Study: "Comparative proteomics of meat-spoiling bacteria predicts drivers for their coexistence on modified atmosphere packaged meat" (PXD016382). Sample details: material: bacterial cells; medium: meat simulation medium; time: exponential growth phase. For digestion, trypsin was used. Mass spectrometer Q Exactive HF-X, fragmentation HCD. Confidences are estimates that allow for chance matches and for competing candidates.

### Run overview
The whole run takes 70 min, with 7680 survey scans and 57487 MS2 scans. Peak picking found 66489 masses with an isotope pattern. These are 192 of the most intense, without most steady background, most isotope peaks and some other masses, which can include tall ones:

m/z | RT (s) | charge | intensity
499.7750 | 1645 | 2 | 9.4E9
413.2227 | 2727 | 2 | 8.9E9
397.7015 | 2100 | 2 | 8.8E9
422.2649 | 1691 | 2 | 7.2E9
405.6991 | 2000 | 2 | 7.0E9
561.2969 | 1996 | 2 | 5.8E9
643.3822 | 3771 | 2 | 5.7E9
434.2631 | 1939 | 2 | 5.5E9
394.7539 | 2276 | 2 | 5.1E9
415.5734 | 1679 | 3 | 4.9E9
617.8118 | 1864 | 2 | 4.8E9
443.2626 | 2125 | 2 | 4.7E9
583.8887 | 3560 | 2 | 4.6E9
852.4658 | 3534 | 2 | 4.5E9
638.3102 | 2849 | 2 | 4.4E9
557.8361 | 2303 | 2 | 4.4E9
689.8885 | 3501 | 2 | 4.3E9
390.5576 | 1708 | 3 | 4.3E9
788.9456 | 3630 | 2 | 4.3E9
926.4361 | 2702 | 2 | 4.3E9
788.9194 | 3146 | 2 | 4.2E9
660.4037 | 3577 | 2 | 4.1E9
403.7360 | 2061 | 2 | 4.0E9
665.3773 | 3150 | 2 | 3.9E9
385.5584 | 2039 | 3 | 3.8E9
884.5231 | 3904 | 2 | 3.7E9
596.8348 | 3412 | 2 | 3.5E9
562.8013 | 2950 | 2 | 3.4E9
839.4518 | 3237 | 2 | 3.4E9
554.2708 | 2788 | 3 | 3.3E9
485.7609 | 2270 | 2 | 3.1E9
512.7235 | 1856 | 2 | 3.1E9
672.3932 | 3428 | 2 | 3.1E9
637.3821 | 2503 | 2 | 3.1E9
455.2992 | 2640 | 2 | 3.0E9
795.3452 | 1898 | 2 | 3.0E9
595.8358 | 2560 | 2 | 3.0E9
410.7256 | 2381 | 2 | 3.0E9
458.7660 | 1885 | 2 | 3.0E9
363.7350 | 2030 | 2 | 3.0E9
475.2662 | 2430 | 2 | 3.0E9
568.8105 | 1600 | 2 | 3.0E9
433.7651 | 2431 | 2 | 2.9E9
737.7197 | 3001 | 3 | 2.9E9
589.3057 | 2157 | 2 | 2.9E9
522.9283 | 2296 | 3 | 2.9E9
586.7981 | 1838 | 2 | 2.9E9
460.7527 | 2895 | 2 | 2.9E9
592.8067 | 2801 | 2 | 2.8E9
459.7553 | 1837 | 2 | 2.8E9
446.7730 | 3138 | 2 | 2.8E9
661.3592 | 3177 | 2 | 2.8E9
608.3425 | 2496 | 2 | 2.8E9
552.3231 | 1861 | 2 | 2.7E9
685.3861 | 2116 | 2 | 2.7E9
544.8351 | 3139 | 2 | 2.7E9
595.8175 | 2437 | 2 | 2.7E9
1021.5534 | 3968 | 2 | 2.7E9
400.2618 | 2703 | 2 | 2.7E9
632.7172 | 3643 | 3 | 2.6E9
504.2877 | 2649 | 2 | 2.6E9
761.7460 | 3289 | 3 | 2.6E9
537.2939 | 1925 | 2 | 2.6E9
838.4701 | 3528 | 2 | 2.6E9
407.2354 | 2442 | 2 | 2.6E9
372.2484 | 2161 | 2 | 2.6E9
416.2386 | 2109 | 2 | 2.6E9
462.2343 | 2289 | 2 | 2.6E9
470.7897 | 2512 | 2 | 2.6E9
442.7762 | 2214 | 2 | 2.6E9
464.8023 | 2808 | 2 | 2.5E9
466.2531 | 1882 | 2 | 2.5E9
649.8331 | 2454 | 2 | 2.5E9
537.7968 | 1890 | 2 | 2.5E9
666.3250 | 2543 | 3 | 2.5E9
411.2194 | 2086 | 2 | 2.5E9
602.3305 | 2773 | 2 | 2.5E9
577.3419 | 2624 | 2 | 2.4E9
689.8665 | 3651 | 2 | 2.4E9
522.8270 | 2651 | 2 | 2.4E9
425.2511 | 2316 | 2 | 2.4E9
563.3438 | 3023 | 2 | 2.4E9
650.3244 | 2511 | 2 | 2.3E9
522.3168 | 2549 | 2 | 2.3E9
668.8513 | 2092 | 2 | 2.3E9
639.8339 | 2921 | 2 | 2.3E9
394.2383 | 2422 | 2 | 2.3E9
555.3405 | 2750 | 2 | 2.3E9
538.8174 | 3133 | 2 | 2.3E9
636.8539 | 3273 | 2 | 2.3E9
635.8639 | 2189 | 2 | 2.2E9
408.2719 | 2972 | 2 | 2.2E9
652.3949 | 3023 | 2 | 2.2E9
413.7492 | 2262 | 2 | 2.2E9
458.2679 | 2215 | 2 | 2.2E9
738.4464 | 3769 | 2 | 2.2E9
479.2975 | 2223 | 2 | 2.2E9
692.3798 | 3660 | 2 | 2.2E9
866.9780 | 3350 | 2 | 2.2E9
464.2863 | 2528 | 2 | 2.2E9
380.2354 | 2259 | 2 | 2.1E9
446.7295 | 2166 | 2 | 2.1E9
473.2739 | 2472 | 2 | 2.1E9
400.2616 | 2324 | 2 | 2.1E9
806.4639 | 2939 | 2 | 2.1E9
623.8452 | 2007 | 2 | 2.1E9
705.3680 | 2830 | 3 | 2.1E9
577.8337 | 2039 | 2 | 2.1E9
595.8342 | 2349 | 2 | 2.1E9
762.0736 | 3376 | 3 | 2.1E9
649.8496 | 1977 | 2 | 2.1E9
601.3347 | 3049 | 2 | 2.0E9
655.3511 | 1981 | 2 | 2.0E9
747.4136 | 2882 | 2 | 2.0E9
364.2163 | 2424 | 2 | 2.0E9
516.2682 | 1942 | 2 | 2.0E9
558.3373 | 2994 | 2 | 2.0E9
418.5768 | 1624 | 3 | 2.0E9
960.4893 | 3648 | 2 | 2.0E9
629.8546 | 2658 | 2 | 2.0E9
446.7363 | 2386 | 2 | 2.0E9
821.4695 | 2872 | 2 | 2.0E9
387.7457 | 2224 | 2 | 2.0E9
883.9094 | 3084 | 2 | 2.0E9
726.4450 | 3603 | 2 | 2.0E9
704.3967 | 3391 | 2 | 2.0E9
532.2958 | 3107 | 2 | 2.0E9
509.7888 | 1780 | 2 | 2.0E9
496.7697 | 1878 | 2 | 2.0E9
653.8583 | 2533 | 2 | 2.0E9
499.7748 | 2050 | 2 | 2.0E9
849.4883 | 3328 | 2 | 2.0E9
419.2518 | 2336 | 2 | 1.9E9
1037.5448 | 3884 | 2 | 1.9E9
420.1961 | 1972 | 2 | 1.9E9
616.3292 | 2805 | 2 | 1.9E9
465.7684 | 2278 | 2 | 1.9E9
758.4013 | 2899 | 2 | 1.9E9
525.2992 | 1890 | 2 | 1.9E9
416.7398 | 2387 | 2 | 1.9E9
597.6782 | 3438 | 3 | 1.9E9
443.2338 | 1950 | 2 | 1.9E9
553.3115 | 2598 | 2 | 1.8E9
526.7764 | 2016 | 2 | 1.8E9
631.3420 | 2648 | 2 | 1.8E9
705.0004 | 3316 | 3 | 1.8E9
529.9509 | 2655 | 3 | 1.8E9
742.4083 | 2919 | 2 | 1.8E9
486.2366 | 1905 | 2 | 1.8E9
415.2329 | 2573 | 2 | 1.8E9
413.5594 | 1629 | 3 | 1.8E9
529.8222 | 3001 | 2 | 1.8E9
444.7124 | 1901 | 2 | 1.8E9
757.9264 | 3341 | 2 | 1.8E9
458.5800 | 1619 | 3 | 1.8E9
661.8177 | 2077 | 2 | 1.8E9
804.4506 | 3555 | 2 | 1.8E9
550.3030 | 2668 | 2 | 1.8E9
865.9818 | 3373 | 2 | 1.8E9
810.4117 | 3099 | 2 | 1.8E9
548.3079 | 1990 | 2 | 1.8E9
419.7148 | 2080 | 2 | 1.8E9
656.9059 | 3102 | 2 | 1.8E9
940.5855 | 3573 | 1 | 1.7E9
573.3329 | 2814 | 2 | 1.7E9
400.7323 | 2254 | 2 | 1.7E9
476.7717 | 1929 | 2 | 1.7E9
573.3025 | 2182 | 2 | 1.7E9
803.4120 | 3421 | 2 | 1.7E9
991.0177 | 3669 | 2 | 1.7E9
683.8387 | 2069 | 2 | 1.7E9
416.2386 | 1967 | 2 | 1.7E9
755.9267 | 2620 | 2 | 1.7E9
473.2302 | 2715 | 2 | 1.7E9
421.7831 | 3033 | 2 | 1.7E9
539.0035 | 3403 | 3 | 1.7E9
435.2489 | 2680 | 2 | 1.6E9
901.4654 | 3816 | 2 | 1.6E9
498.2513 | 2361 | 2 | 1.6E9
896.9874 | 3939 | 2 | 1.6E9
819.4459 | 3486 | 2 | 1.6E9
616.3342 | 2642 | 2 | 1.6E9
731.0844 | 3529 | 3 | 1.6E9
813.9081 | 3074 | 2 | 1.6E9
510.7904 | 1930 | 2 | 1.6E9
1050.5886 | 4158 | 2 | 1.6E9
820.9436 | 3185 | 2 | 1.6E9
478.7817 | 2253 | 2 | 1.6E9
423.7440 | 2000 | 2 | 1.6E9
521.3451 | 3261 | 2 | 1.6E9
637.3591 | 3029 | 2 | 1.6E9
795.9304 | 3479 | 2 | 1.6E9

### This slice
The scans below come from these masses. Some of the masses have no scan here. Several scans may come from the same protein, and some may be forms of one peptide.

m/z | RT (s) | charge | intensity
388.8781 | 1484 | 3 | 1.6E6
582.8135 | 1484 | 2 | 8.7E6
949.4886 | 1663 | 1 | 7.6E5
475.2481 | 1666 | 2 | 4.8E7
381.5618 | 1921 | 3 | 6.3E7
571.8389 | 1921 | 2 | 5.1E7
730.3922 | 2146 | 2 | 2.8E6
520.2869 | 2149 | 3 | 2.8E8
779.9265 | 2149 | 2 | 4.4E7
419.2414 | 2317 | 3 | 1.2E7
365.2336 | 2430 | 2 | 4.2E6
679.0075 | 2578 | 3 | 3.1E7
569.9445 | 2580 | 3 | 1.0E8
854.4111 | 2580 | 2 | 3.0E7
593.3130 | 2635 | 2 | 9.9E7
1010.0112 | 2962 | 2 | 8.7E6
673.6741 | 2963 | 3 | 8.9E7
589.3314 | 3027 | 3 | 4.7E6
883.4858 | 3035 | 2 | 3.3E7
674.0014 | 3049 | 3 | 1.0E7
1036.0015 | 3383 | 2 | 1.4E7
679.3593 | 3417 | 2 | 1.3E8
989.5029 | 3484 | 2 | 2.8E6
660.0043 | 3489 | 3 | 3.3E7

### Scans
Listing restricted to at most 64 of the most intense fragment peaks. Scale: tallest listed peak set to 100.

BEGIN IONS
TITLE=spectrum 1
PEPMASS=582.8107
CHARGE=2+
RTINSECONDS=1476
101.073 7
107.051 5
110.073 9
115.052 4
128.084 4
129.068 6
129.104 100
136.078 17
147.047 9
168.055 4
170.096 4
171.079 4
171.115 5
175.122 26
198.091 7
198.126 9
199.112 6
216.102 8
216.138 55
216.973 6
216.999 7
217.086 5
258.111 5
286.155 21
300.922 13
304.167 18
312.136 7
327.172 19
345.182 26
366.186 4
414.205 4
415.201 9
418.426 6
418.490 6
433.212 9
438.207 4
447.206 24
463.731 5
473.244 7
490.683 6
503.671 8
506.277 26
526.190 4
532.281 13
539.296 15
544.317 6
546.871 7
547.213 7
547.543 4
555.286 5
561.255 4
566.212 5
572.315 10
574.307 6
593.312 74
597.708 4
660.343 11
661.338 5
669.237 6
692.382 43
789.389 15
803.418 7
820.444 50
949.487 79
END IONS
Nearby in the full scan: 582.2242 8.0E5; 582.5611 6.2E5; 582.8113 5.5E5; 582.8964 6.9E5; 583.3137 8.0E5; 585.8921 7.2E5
Likeliest peptide: SKEQVSPAYR (prob. 99%)
Assigned peaks: 101.073 is imm Q, 136.078 is imm Y, 175.122 is y1, 198.126 is b2-H2O, 199.112 is b2-NH3, 216.138 is b2, 258.111 is internal-EQ, 327.172 is b3-H2O, 345.182 is b3, 473.244 is b4, 506.277 is y4, 539.296 is y9(2+), 544.317 is a5, 555.286 is b5-NH3, 572.315 is b5, 593.312 is y5, 692.382 is y6, 803.418 is y7-NH3, 820.444 is y7, 949.487 is y8

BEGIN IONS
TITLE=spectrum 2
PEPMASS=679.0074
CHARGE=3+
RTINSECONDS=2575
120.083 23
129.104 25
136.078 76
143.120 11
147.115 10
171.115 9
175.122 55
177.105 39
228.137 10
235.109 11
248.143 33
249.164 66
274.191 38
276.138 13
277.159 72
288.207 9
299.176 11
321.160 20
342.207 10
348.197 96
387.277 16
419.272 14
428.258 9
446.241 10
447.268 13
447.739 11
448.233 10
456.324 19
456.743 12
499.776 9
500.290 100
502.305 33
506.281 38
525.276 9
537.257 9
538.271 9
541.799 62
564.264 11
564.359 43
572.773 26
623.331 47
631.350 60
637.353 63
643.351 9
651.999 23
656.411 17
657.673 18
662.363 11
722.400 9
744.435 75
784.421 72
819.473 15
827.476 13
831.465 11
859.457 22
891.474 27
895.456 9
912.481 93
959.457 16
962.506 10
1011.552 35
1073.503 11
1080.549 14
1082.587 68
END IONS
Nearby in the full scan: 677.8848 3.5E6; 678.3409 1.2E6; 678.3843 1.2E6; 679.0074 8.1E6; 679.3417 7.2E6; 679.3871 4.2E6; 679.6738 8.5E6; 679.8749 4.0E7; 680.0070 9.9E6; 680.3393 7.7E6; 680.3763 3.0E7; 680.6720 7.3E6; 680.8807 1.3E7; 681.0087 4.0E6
Likeliest peptide: KADLNTSNDNAM[+15.9949]LEDVIR (prob. 99%)
Assigned peaks: 175.122 is y1, 288.207 is y2, 387.277 is y3, 428.258 is b4, 446.241 is y7(2+), 502.305 is y4, 525.276 is b5-NH3, 537.257 is b10(2+), 564.264 is b11-NH3(2+), 572.773 is b11(2+), 631.350 is y5, 643.351 is b6, 657.673 is prec-CH4SO(3+), 744.435 is y6, 827.476 is y7-CH4SO, 891.474 is y7, 959.457 is b9, 962.506 is y8, 1073.503 is b10
Probably co-isolated: IYAVQFHPEVR [z=2] - 274.191 is y2, 277.159 is b2, 348.197 is b3, 447.268 is b4, 500.290 is y4, 637.353 is y5, 722.400 is b6, 784.421 is y6, 859.457 is b7, 912.481 is y7, 1011.552 is y8, 1082.587 is y9

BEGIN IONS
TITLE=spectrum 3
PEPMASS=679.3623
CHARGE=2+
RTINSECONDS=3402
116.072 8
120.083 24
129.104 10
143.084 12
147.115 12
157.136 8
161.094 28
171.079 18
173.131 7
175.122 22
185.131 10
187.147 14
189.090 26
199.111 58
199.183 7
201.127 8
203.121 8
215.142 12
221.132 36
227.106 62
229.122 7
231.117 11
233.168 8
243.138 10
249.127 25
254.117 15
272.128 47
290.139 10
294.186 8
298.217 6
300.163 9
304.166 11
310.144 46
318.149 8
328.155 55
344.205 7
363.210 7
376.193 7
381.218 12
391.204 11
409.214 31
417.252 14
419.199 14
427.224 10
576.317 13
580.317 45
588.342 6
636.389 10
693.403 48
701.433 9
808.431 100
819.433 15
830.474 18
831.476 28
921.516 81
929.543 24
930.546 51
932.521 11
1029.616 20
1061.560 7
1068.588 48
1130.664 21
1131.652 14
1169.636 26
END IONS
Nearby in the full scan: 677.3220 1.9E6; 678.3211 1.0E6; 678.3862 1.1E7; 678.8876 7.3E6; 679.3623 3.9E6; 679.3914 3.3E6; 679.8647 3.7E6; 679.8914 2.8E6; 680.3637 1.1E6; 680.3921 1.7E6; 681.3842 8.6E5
Likeliest peptide: TSTFLDIYIER (prob. 99%)
Assigned peaks: 120.083 is imm F, 161.094 is a2, 171.079 is b2-H2O, 175.122 is y1, 189.090 is b2, 201.127 is internal-LD-CO, 215.142 is internal-IE-CO, 221.132 is internal-TF-CO, 229.122 is internal-LD, 231.117 is internal-TF-H2O, 243.138 is internal-IE, 249.127 is internal-TF, 272.128 is b3-H2O, 290.139 is b3, 304.166 is y2, 376.193 is internal-FLD, 417.252 is y3, 419.199 is b4-H2O, 576.317 is y9-H2O(2+), 580.317 is y4, 693.403 is y5, 808.431 is y6, 921.516 is y7, 1068.588 is y8, 1169.636 is y9
Probably co-isolated: AILELGGVADVSSK [z=2] - 147.115 is y1, 185.131 is b2, 298.217 is b3, 819.433 is y9, 932.521 is y10, 1061.560 is y11

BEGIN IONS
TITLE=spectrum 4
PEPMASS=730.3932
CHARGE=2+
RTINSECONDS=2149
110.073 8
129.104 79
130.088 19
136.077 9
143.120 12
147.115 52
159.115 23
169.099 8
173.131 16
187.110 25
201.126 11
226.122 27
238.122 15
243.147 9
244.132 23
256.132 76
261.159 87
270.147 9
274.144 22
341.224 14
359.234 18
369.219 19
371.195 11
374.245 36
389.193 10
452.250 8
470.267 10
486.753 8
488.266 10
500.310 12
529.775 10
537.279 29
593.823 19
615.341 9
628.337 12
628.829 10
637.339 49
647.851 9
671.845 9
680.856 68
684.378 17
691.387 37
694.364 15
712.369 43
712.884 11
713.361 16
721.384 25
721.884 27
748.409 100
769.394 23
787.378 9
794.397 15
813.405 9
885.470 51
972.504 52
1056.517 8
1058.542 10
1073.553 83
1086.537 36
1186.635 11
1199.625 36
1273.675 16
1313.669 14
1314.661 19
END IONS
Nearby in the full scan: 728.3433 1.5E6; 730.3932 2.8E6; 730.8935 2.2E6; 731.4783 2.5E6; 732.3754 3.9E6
Likeliest peptide: VSSITSHGPGYLNK (prob. 99%)
Assigned peaks: 110.073 is imm H, 129.104 is y1-H2O, 130.088 is y1-NH3, 136.077 is imm Y, 147.115 is y1, 159.115 is a2, 169.099 is b2-H2O, 173.131 is internal-SI-CO, 187.110 is b2, 201.126 is internal-SI, 243.147 is y2-H2O, 244.132 is y2-NH3, 256.132 is b3-H2O, 261.159 is y2, 274.144 is b3, 369.219 is b4-H2O, 374.245 is y3, 470.267 is b5-H2O, 486.753 is y9(2+), 537.279 is y10(2+), 593.823 is y11(2+), 628.337 is y12-H2O(2+), 628.829 is y12-NH3(2+), 637.339 is y12(2+), 671.845 is y13-H2O(2+), 680.856 is y13(2+), 684.378 is a7, 691.387 is y6, 694.364 is b7-H2O, 712.369 is b7, 721.384 is prec-H2O(2+), 721.884 is prec-NH3(2+), 748.409 is y7, 769.394 is b8, 885.470 is y8, 972.504 is y9, 1056.517 is y10-NH3, 1058.542 is a11, 1073.553 is y10, 1086.537 is b11, 1186.635 is y11, 1199.625 is b12, 1273.675 is y12, 1313.669 is b13

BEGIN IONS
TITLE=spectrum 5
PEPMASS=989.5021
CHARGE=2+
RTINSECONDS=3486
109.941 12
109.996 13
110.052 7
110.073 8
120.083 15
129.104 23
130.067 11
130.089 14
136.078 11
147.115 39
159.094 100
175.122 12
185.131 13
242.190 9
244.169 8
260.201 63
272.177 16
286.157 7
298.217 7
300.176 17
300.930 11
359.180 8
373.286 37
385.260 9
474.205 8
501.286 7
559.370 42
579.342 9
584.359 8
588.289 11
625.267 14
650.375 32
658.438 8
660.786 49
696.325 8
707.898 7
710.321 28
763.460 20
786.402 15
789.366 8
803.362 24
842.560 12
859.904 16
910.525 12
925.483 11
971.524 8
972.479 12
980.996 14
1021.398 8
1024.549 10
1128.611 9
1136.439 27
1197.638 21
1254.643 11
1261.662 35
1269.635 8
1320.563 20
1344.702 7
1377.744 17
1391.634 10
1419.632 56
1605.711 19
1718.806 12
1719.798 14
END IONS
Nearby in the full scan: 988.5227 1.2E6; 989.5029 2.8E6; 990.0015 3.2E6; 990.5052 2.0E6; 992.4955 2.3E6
Likeliest peptide: YGNNDDRADDIAVWLLK (prob. 99%)
Assigned peaks: 129.104 is y1-H2O, 130.089 is y1-NH3, 136.078 is imm Y, 147.115 is y1, 159.094 is imm W, 185.131 is internal-IA, 242.190 is y2-H2O, 260.201 is y2, 272.177 is internal-WL-CO, 286.157 is internal-VW, 300.176 is internal-WL, 373.286 is y3, 559.370 is y4, 625.267 is b11(2+), 658.438 is y5, 660.786 is b12(2+), 707.898 is y12(2+), 710.321 is b13(2+), 803.362 is b14(2+), 842.560 is y7, 859.904 is b15(2+), 980.996 is prec-NH3(2+), 1136.439 is b10, 1320.563 is b12, 1391.634 is a13, 1419.632 is b13, 1605.711 is b14, 1718.806 is b15, 1719.798 is b15 iso1

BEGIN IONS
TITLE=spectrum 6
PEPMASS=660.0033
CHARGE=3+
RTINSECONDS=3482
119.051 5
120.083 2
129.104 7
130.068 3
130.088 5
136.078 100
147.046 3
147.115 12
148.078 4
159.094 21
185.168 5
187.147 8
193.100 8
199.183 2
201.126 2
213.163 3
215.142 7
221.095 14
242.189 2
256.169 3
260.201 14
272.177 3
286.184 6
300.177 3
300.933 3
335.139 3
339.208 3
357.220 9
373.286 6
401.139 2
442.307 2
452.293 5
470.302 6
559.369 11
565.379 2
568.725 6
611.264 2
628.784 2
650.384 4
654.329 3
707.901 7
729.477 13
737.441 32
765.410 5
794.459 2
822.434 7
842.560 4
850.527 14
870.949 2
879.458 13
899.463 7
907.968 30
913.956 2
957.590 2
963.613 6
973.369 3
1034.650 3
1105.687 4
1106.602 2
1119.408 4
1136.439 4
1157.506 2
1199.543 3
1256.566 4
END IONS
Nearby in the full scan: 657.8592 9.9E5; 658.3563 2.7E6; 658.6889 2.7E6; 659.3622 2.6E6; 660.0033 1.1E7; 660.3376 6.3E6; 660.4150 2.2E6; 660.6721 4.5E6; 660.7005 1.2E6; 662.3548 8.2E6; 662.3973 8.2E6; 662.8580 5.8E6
The same neutral mass as scan 5, at another charge and at about the same time. Shared peaks include that scan's b10, y1, y2, y3, y4, y7 and y12(2+).
Likeliest peptide: YGNNDDRADDIAVWLLK (prob. 99%)
Assigned peaks: 129.104 is y1-H2O, 130.088 is y1-NH3, 136.078 is imm Y, 147.115 is y1, 159.094 is imm W, 187.147 is y3(2+), 193.100 is a2, 221.095 is b2, 242.189 is y2-H2O, 260.201 is y2, 300.177 is internal-WL, 335.139 is b3, 373.286 is y3, 559.369 is y4, 568.725 is b10(2+), 650.384 is y11(2+), 654.329 is prec-NH3(3+), 707.901 is y12(2+), 729.477 is y6, 765.410 is y13(2+), 822.434 is y14(2+), 842.560 is y7, 870.949 is y15-NH3(2+), 879.458 is y15(2+), 899.463 is y16-NH3(2+), 907.968 is y16(2+), 957.590 is y8, 1119.408 is b10-NH3, 1136.439 is b10

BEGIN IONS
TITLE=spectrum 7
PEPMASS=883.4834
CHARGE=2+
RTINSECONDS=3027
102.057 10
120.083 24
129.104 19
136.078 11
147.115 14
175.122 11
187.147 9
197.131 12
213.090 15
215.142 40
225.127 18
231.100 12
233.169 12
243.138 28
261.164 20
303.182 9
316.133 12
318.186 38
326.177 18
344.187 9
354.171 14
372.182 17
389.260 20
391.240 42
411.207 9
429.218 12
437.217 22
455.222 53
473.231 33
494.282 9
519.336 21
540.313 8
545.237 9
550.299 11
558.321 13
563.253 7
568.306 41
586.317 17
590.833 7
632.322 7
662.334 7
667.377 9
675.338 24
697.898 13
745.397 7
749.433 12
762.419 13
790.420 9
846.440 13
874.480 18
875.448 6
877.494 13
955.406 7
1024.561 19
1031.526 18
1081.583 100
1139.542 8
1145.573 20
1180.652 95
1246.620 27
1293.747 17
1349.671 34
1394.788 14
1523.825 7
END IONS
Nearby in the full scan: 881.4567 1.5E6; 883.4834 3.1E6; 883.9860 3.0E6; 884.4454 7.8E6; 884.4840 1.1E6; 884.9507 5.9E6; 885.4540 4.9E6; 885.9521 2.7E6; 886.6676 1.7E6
Likeliest peptide: ELETIVGFQTEKPFK (prob. 99%)
Assigned peaks: 102.057 is a1, 120.083 is imm F, 129.104 is y1-H2O, 147.115 is y1, 213.090 is internal-ET-H2O, 215.142 is a2, 225.127 is b2-H2O, 231.100 is internal-ET, 243.138 is b2, 344.187 is a3, 354.171 is b3-H2O, 372.182 is b3, 391.240 is y3, 455.222 is b4-H2O, 473.231 is b4, 519.336 is y4, 558.321 is a5, 568.306 is b5-H2O, 586.317 is b5, 590.833 is y10(2+), 667.377 is b6-H2O, 697.898 is y12(2+), 749.433 is y6, 762.419 is y13(2+), 874.480 is prec-H2O(2+), 877.494 is y7, 1024.561 is y8, 1081.583 is y9, 1180.652 is y10, 1293.747 is y11, 1394.788 is y12, 1523.825 is y13

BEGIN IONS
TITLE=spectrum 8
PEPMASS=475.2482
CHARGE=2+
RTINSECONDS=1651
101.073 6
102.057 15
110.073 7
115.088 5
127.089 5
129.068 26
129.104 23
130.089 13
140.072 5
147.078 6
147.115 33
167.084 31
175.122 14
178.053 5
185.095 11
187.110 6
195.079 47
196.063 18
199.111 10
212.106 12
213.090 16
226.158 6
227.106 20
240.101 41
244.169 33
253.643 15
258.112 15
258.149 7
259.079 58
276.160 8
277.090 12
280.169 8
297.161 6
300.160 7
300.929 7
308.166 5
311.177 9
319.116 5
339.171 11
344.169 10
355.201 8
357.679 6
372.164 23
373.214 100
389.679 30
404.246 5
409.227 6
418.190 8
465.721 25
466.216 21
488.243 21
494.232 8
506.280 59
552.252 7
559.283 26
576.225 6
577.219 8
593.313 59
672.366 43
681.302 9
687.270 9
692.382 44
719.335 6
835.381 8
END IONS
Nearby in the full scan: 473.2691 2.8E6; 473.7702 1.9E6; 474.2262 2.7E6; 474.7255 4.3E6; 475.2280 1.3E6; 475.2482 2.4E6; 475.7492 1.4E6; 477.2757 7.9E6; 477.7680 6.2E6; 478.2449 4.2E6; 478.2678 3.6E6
Relative to scan 1, the neutral mass is about 215.12 Da lighter. The peaks in common include that scan's y1, y4, y5 and y6. Shifted by that mass: scan 1's b4 to 258.112 (b2 here).
Likeliest peptide: EQVSPAYR (prob. 99%)
Assigned peaks: 101.073 is imm Q, 102.057 is a1, 175.122 is y1, 240.101 is b2-H2O, 253.643 is y4(2+), 258.112 is b2, 297.161 is y5(2+), 339.171 is b3-H2O, 355.201 is internal-VSPA, 409.227 is y3, 506.280 is y4, 593.313 is y5, 692.382 is y6

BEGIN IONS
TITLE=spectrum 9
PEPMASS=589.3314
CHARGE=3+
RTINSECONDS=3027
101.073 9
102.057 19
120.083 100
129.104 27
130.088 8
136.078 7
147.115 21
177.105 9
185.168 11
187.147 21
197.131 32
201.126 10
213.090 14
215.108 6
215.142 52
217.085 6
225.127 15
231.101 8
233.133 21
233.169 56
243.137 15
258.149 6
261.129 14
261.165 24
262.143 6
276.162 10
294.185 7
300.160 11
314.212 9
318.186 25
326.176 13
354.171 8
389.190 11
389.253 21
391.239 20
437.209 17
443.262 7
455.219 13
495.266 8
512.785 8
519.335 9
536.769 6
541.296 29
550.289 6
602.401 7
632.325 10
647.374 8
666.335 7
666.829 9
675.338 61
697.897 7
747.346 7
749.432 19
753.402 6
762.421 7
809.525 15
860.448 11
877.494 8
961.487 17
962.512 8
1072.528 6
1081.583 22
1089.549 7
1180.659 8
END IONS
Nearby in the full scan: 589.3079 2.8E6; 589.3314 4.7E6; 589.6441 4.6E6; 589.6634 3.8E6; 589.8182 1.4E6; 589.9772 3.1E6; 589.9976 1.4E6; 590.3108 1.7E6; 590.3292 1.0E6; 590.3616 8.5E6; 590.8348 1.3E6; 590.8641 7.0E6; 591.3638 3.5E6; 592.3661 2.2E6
Same neutral mass as scan 7, at another charge and at about the same time. Shared peaks include that scan's y3, y4, y6, y7, y9, y10, y12(2+) and y13(2+).
Likeliest peptide: ELETIVGFQTEKPFK (prob. 90%)
Assigned peaks: 101.073 is imm Q, 102.057 is a1, 120.083 is imm F, 129.104 is y1-H2O, 130.088 is y1-NH3, 147.115 is y1, 213.090 is internal-ET-H2O, 215.142 is a2, 225.127 is b2-H2O, 231.101 is internal-ET, 243.137 is b2, 258.149 is internal-EK, 294.185 is y2, 314.212 is internal-TIV, 354.171 is b3-H2O, 391.239 is y3, 455.219 is b4-H2O, 512.785 is y8(2+), 519.335 is y4, 541.296 is y9(2+), 647.374 is y11(2+), 697.897 is y12(2+), 749.432 is y6, 762.421 is y13(2+), 877.494 is y7, 1081.583 is y9, 1180.659 is y10
Probably co-isolated: FLGVPYQTLDHSNFK [z=3] - 261.165 is b2, 318.186 is b3, 495.266 is y4, 632.325 is y5, 961.487 is y8, 1089.549 is y9

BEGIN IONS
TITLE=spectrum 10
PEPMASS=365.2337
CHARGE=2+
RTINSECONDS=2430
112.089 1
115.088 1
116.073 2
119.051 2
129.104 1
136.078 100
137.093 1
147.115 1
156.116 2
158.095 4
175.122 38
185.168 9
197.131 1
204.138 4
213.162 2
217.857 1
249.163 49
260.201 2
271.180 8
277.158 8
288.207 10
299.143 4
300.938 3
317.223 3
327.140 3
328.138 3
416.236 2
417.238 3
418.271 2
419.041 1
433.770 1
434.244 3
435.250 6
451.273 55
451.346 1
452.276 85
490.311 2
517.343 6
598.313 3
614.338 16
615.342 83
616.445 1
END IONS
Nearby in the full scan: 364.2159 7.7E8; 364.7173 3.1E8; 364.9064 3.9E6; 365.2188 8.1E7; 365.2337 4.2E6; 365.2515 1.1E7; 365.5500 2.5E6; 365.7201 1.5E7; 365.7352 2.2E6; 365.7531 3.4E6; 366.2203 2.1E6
Likeliest peptide: no confident match

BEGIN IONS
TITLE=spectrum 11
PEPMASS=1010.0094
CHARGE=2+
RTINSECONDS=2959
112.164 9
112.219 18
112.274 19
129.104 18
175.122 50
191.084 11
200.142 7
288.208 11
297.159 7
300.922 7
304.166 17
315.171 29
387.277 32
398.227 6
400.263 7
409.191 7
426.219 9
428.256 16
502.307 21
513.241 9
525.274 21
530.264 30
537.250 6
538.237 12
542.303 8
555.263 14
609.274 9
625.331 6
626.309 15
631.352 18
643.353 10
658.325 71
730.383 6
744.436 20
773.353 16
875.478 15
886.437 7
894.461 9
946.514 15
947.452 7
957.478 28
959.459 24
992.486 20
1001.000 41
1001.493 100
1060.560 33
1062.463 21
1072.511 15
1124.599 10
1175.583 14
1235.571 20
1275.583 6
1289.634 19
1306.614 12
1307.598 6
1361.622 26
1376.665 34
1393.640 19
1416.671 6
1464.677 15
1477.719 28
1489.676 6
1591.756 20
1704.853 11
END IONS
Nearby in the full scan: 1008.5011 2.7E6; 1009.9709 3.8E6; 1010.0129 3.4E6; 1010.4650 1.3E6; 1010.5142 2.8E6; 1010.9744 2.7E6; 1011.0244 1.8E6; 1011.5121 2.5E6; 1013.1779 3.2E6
Compared with scan 2, this peptide measures about 16.00 Da lighter. The peaks in common include that scan's b9, b10(2+), y1, y2, y3, y4, y5 and y6. Moved by the same mass: that scan's y7 to 875.478, y8 to 946.514.
Likeliest peptide: KADLNTSNDNAMLEDVIR (prob. 99%)
Assigned peaks: 175.122 is y1, 200.142 is b2, 288.208 is y2, 297.159 is b3-H2O, 315.171 is b3, 387.277 is y3, 400.263 is a4, 428.256 is b4, 502.307 is y4, 525.274 is b5-NH3, 537.250 is b10(2+), 542.303 is b5, 631.352 is y5, 643.353 is b6, 730.383 is b7, 744.436 is y6, 875.478 is y7, 946.514 is y8, 959.459 is b9, 1001.000 is prec-H2O(2+), 1001.493 is prec-NH3(2+), 1060.560 is y9, 1175.583 is y10, 1275.583 is b12, 1289.634 is y11, 1376.665 is y12, 1477.719 is y13, 1591.756 is y14, 1704.853 is y15

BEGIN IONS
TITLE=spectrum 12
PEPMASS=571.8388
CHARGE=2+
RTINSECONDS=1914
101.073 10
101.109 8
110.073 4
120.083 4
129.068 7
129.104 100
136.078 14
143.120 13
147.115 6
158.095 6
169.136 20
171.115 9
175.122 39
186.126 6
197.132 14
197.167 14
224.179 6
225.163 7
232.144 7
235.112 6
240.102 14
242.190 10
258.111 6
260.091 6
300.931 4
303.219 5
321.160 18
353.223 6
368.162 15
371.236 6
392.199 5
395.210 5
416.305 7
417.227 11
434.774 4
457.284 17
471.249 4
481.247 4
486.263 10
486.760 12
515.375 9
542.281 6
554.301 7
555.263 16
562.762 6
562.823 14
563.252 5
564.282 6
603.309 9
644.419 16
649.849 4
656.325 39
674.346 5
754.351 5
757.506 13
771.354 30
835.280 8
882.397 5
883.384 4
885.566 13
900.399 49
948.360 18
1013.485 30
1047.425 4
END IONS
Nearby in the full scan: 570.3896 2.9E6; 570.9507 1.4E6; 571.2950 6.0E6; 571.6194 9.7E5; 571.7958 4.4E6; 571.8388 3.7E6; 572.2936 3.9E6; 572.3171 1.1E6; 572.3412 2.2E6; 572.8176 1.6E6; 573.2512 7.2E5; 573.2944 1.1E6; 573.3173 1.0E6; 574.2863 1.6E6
Likeliest peptide: EQQLEVIKR (prob. 99%)
Assigned peaks: 101.073 is imm Q, 101.109 is imm K, 158.095 is y1-NH3, 175.122 is y1, 240.102 is b2-H2O, 258.111 is b2, 303.219 is y2, 368.162 is b3-H2O, 416.305 is y3, 434.774 is y7-NH3(2+), 481.247 is b4-H2O, 515.375 is y4, 644.419 is y5, 757.506 is y6, 885.566 is y7
Probably co-isolated: KLENNFYGR [z=2] - 232.144 is y2, 242.190 is b2, 371.236 is b3, 395.210 is y3, 542.281 is y4, 656.325 is y5

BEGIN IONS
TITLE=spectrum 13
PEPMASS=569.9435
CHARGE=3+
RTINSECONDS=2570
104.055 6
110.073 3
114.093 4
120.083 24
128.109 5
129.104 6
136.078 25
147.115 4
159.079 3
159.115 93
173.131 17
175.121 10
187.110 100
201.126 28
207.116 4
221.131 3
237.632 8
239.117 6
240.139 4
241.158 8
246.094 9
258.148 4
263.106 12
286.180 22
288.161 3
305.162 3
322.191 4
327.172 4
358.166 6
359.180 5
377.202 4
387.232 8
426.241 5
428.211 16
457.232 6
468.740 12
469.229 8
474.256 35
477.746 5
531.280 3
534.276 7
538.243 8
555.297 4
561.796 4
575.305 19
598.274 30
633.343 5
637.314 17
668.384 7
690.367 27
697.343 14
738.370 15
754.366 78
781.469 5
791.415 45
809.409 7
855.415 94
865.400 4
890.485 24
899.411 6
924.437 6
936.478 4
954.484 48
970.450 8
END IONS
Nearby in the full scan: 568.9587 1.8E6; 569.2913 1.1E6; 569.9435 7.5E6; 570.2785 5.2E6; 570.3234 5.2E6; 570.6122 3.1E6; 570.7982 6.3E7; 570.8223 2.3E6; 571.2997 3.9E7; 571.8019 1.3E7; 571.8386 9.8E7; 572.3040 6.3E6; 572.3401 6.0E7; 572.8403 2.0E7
Likeliest peptide: THNQGVFDAYTPAMR (prob. 99%)
Assigned peaks: 104.055 is imm M, 110.073 is imm H, 120.083 is imm F, 136.078 is imm Y, 175.121 is y1, 237.632 is y4(2+), 239.117 is b2, 377.202 is y3, 457.232 is y4-NH3, 474.256 is y4, 538.243 is b5, 575.305 is y5, 637.314 is b6, 738.370 is y6, 809.409 is y7, 899.411 is b8, 924.437 is y8, 970.450 is b9
Probably co-isolated: SVVTGVEM[+15.9949]FR [z=2] - 187.110 is b2, 286.180 is b3, 322.191 is y2, 387.232 is b4, 469.229 is y3, 598.274 is y4, 697.343 is y5, 754.366 is y6, 855.415 is y7, 954.484 is y8

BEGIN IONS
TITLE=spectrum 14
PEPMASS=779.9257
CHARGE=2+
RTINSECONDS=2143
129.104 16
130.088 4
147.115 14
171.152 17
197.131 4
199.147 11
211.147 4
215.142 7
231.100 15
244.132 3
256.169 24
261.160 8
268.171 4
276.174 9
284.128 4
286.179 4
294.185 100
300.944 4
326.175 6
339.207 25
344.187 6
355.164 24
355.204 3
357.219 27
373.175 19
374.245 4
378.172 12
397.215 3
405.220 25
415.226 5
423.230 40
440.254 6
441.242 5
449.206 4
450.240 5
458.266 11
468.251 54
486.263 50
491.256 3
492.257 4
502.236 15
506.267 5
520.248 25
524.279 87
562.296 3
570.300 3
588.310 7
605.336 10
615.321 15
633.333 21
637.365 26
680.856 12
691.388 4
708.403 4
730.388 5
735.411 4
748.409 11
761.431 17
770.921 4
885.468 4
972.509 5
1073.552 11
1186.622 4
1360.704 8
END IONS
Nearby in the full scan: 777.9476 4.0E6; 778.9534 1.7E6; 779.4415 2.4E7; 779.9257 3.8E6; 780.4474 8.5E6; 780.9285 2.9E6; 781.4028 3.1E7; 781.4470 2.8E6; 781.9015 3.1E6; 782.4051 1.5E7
Compared with scan 4, the neutral mass is about 99.07 Da heavier. Shared peaks include scan 4's y2, y3, y6, y7, y8, y9, y10 and y13(2+). Shifted by that mass: that scan's b2 to 286.179 (b3 here).
Likeliest peptide: VVSSITSHGPGYLNK (prob. 99%)
Assigned peaks: 129.104 is y1-H2O, 130.088 is y1-NH3, 147.115 is y1, 171.152 is a2, 199.147 is b2, 244.132 is y2-NH3, 261.160 is y2, 268.171 is b3-H2O, 286.179 is b3, 355.204 is b4-H2O, 357.219 is y3-NH3, 374.245 is y3, 397.215 is b8-H2O(2+), 680.856 is y13(2+), 691.388 is y6, 730.388 is y14(2+), 748.409 is y7, 770.921 is prec-H2O(2+), 885.468 is y8, 972.509 is y9, 1073.552 is y10, 1360.704 is y13

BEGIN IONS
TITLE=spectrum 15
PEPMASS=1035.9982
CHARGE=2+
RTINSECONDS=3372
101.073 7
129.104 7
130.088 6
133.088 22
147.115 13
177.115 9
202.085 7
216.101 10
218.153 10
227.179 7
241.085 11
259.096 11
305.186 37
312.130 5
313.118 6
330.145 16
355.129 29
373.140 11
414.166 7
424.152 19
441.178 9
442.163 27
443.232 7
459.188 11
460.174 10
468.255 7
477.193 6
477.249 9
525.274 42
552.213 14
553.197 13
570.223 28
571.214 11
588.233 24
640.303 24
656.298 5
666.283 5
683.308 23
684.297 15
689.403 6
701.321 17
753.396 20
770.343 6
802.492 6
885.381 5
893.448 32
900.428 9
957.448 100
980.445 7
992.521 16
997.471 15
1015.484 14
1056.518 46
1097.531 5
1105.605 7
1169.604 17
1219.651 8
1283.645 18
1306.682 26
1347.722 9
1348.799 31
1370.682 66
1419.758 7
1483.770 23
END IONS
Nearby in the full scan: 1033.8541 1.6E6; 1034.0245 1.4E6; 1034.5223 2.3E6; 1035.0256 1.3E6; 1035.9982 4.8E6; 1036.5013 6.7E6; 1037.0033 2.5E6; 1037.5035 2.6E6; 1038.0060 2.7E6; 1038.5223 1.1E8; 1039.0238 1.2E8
Likeliest peptide: EENSQISNLVGM[+15.9949]LDGYSAK (prob. 99%)
Assigned peaks: 101.073 is imm Q, 129.104 is y1-H2O, 130.088 is y1-NH3, 147.115 is y1, 202.085 is internal-NS, 216.101 is internal-SQ, 218.153 is y2, 241.085 is b2-H2O, 259.096 is b2, 305.186 is y3, 330.145 is internal-NSQ, 355.129 is b3-H2O, 373.140 is b3, 442.163 is b4-H2O, 443.232 is internal-NSQI, 459.188 is internal-ENSQ, 460.174 is b4, 468.255 is y4, 525.274 is y5, 570.223 is b5-H2O, 571.214 is b5-NH3, 588.233 is b5, 640.303 is y6, 683.308 is b6-H2O, 684.297 is b6-NH3, 701.321 is b6, 770.343 is b7-H2O, 893.448 is y9-CH4SO, 900.428 is y8, 957.448 is y9, 992.521 is y10-CH4SO, 997.471 is b9-H2O, 1015.484 is b9, 1056.518 is y10, 1097.531 is b10-NH3, 1105.605 is y11-CH4SO, 1169.604 is y11, 1219.651 is y12-CH4SO, 1283.645 is y12, 1306.682 is y13-CH4SO, 1370.682 is y13, 1483.770 is y14

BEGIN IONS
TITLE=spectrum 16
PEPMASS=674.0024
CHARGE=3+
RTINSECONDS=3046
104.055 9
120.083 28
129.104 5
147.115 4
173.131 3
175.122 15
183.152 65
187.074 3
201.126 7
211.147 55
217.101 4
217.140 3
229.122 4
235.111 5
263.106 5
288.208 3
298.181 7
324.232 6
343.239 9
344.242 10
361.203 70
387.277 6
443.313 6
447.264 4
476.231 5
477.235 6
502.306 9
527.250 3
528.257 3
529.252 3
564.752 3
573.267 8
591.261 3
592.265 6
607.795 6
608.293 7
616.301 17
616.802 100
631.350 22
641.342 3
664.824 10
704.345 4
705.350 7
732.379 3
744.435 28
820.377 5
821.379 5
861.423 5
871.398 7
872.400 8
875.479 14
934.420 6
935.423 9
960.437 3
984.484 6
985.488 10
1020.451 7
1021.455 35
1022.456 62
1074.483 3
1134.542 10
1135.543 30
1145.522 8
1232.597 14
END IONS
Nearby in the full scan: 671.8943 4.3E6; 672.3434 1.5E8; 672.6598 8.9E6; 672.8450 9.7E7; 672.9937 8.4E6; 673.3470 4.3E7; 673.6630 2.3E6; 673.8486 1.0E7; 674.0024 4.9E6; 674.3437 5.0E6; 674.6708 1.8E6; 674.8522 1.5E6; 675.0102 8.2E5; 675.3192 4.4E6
Likeliest peptide: KADLN[+0.9840]TSNDNAMLEDVIR (prob. 45%) / KADLNTSN[+0.9840]DNAMLEDVIR (prob. 35%) / other (prob. 20%)
Localization is not certain.
Assigned peaks for the first candidate: 104.055 is imm M, 175.122 is y1, 288.208 is y2, 387.277 is y3, 502.306 is y4, 564.752 is b11-NH3(2+), 573.267 is b11(2+), 631.350 is y5, 744.435 is y6, 875.479 is y7, 960.437 is b9, 1074.483 is b10, 1145.522 is b11

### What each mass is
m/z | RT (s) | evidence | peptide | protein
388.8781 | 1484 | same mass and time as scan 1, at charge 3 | SKEQVSPAYR | pflB
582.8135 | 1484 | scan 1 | SKEQVSPAYR | pflB
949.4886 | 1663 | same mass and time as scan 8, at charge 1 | EQVSPAYR | pflB
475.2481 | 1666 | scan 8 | EQVSPAYR | pflB
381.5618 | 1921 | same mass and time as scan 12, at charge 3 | EQQLEVIKR | pflB
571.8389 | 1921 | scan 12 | EQQLEVIKR | pflB
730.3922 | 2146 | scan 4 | VSSITSHGPGYLNK | pflB
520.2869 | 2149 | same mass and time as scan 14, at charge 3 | VVSSITSHGPGYLNK | pflB
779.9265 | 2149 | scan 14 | VVSSITSHGPGYLNK | pflB
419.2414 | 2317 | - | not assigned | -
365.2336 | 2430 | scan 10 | not assigned | -
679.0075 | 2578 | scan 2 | KADLNTSNDNAM[+15.9949]LEDVIR | pflB
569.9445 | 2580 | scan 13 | THNQGVFDAYTPAMR | pflB
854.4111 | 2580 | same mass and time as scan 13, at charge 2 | THNQGVFDAYTPAMR | pflB
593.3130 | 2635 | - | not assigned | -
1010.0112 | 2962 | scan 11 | KADLNTSNDNAMLEDVIR | pflB
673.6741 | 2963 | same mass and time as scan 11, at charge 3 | KADLNTSNDNAMLEDVIR | pflB
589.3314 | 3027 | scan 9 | ELETIVGFQTEKPFK | pflB
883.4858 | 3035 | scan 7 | ELETIVGFQTEKPFK | pflB
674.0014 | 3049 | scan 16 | KADLN[+0.9840]TSNDNAMLEDVIR (site uncertain) | pflB
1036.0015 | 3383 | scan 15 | EENSQISNLVGM[+15.9949]LDGYSAK | pflB
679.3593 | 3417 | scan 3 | TSTFLDIYIER | pflB
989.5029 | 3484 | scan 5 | YGNNDDRADDIAVWLLK | pflB
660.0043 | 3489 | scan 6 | YGNNDDRADDIAVWLLK | pflB

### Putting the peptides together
- Scans 1, 2, 3, 4, 5, 6, 7, 8, 9, 11, 12, 13, 14, 15 and 16: 11 peptides of Formate acetyltransferase (pflB, A0A2X0QM41). These scans cover residues 83-112, 149-163, 203-220, 281-291, 455-464, 567-583, 678-696 and 741-749 of its 755 residues.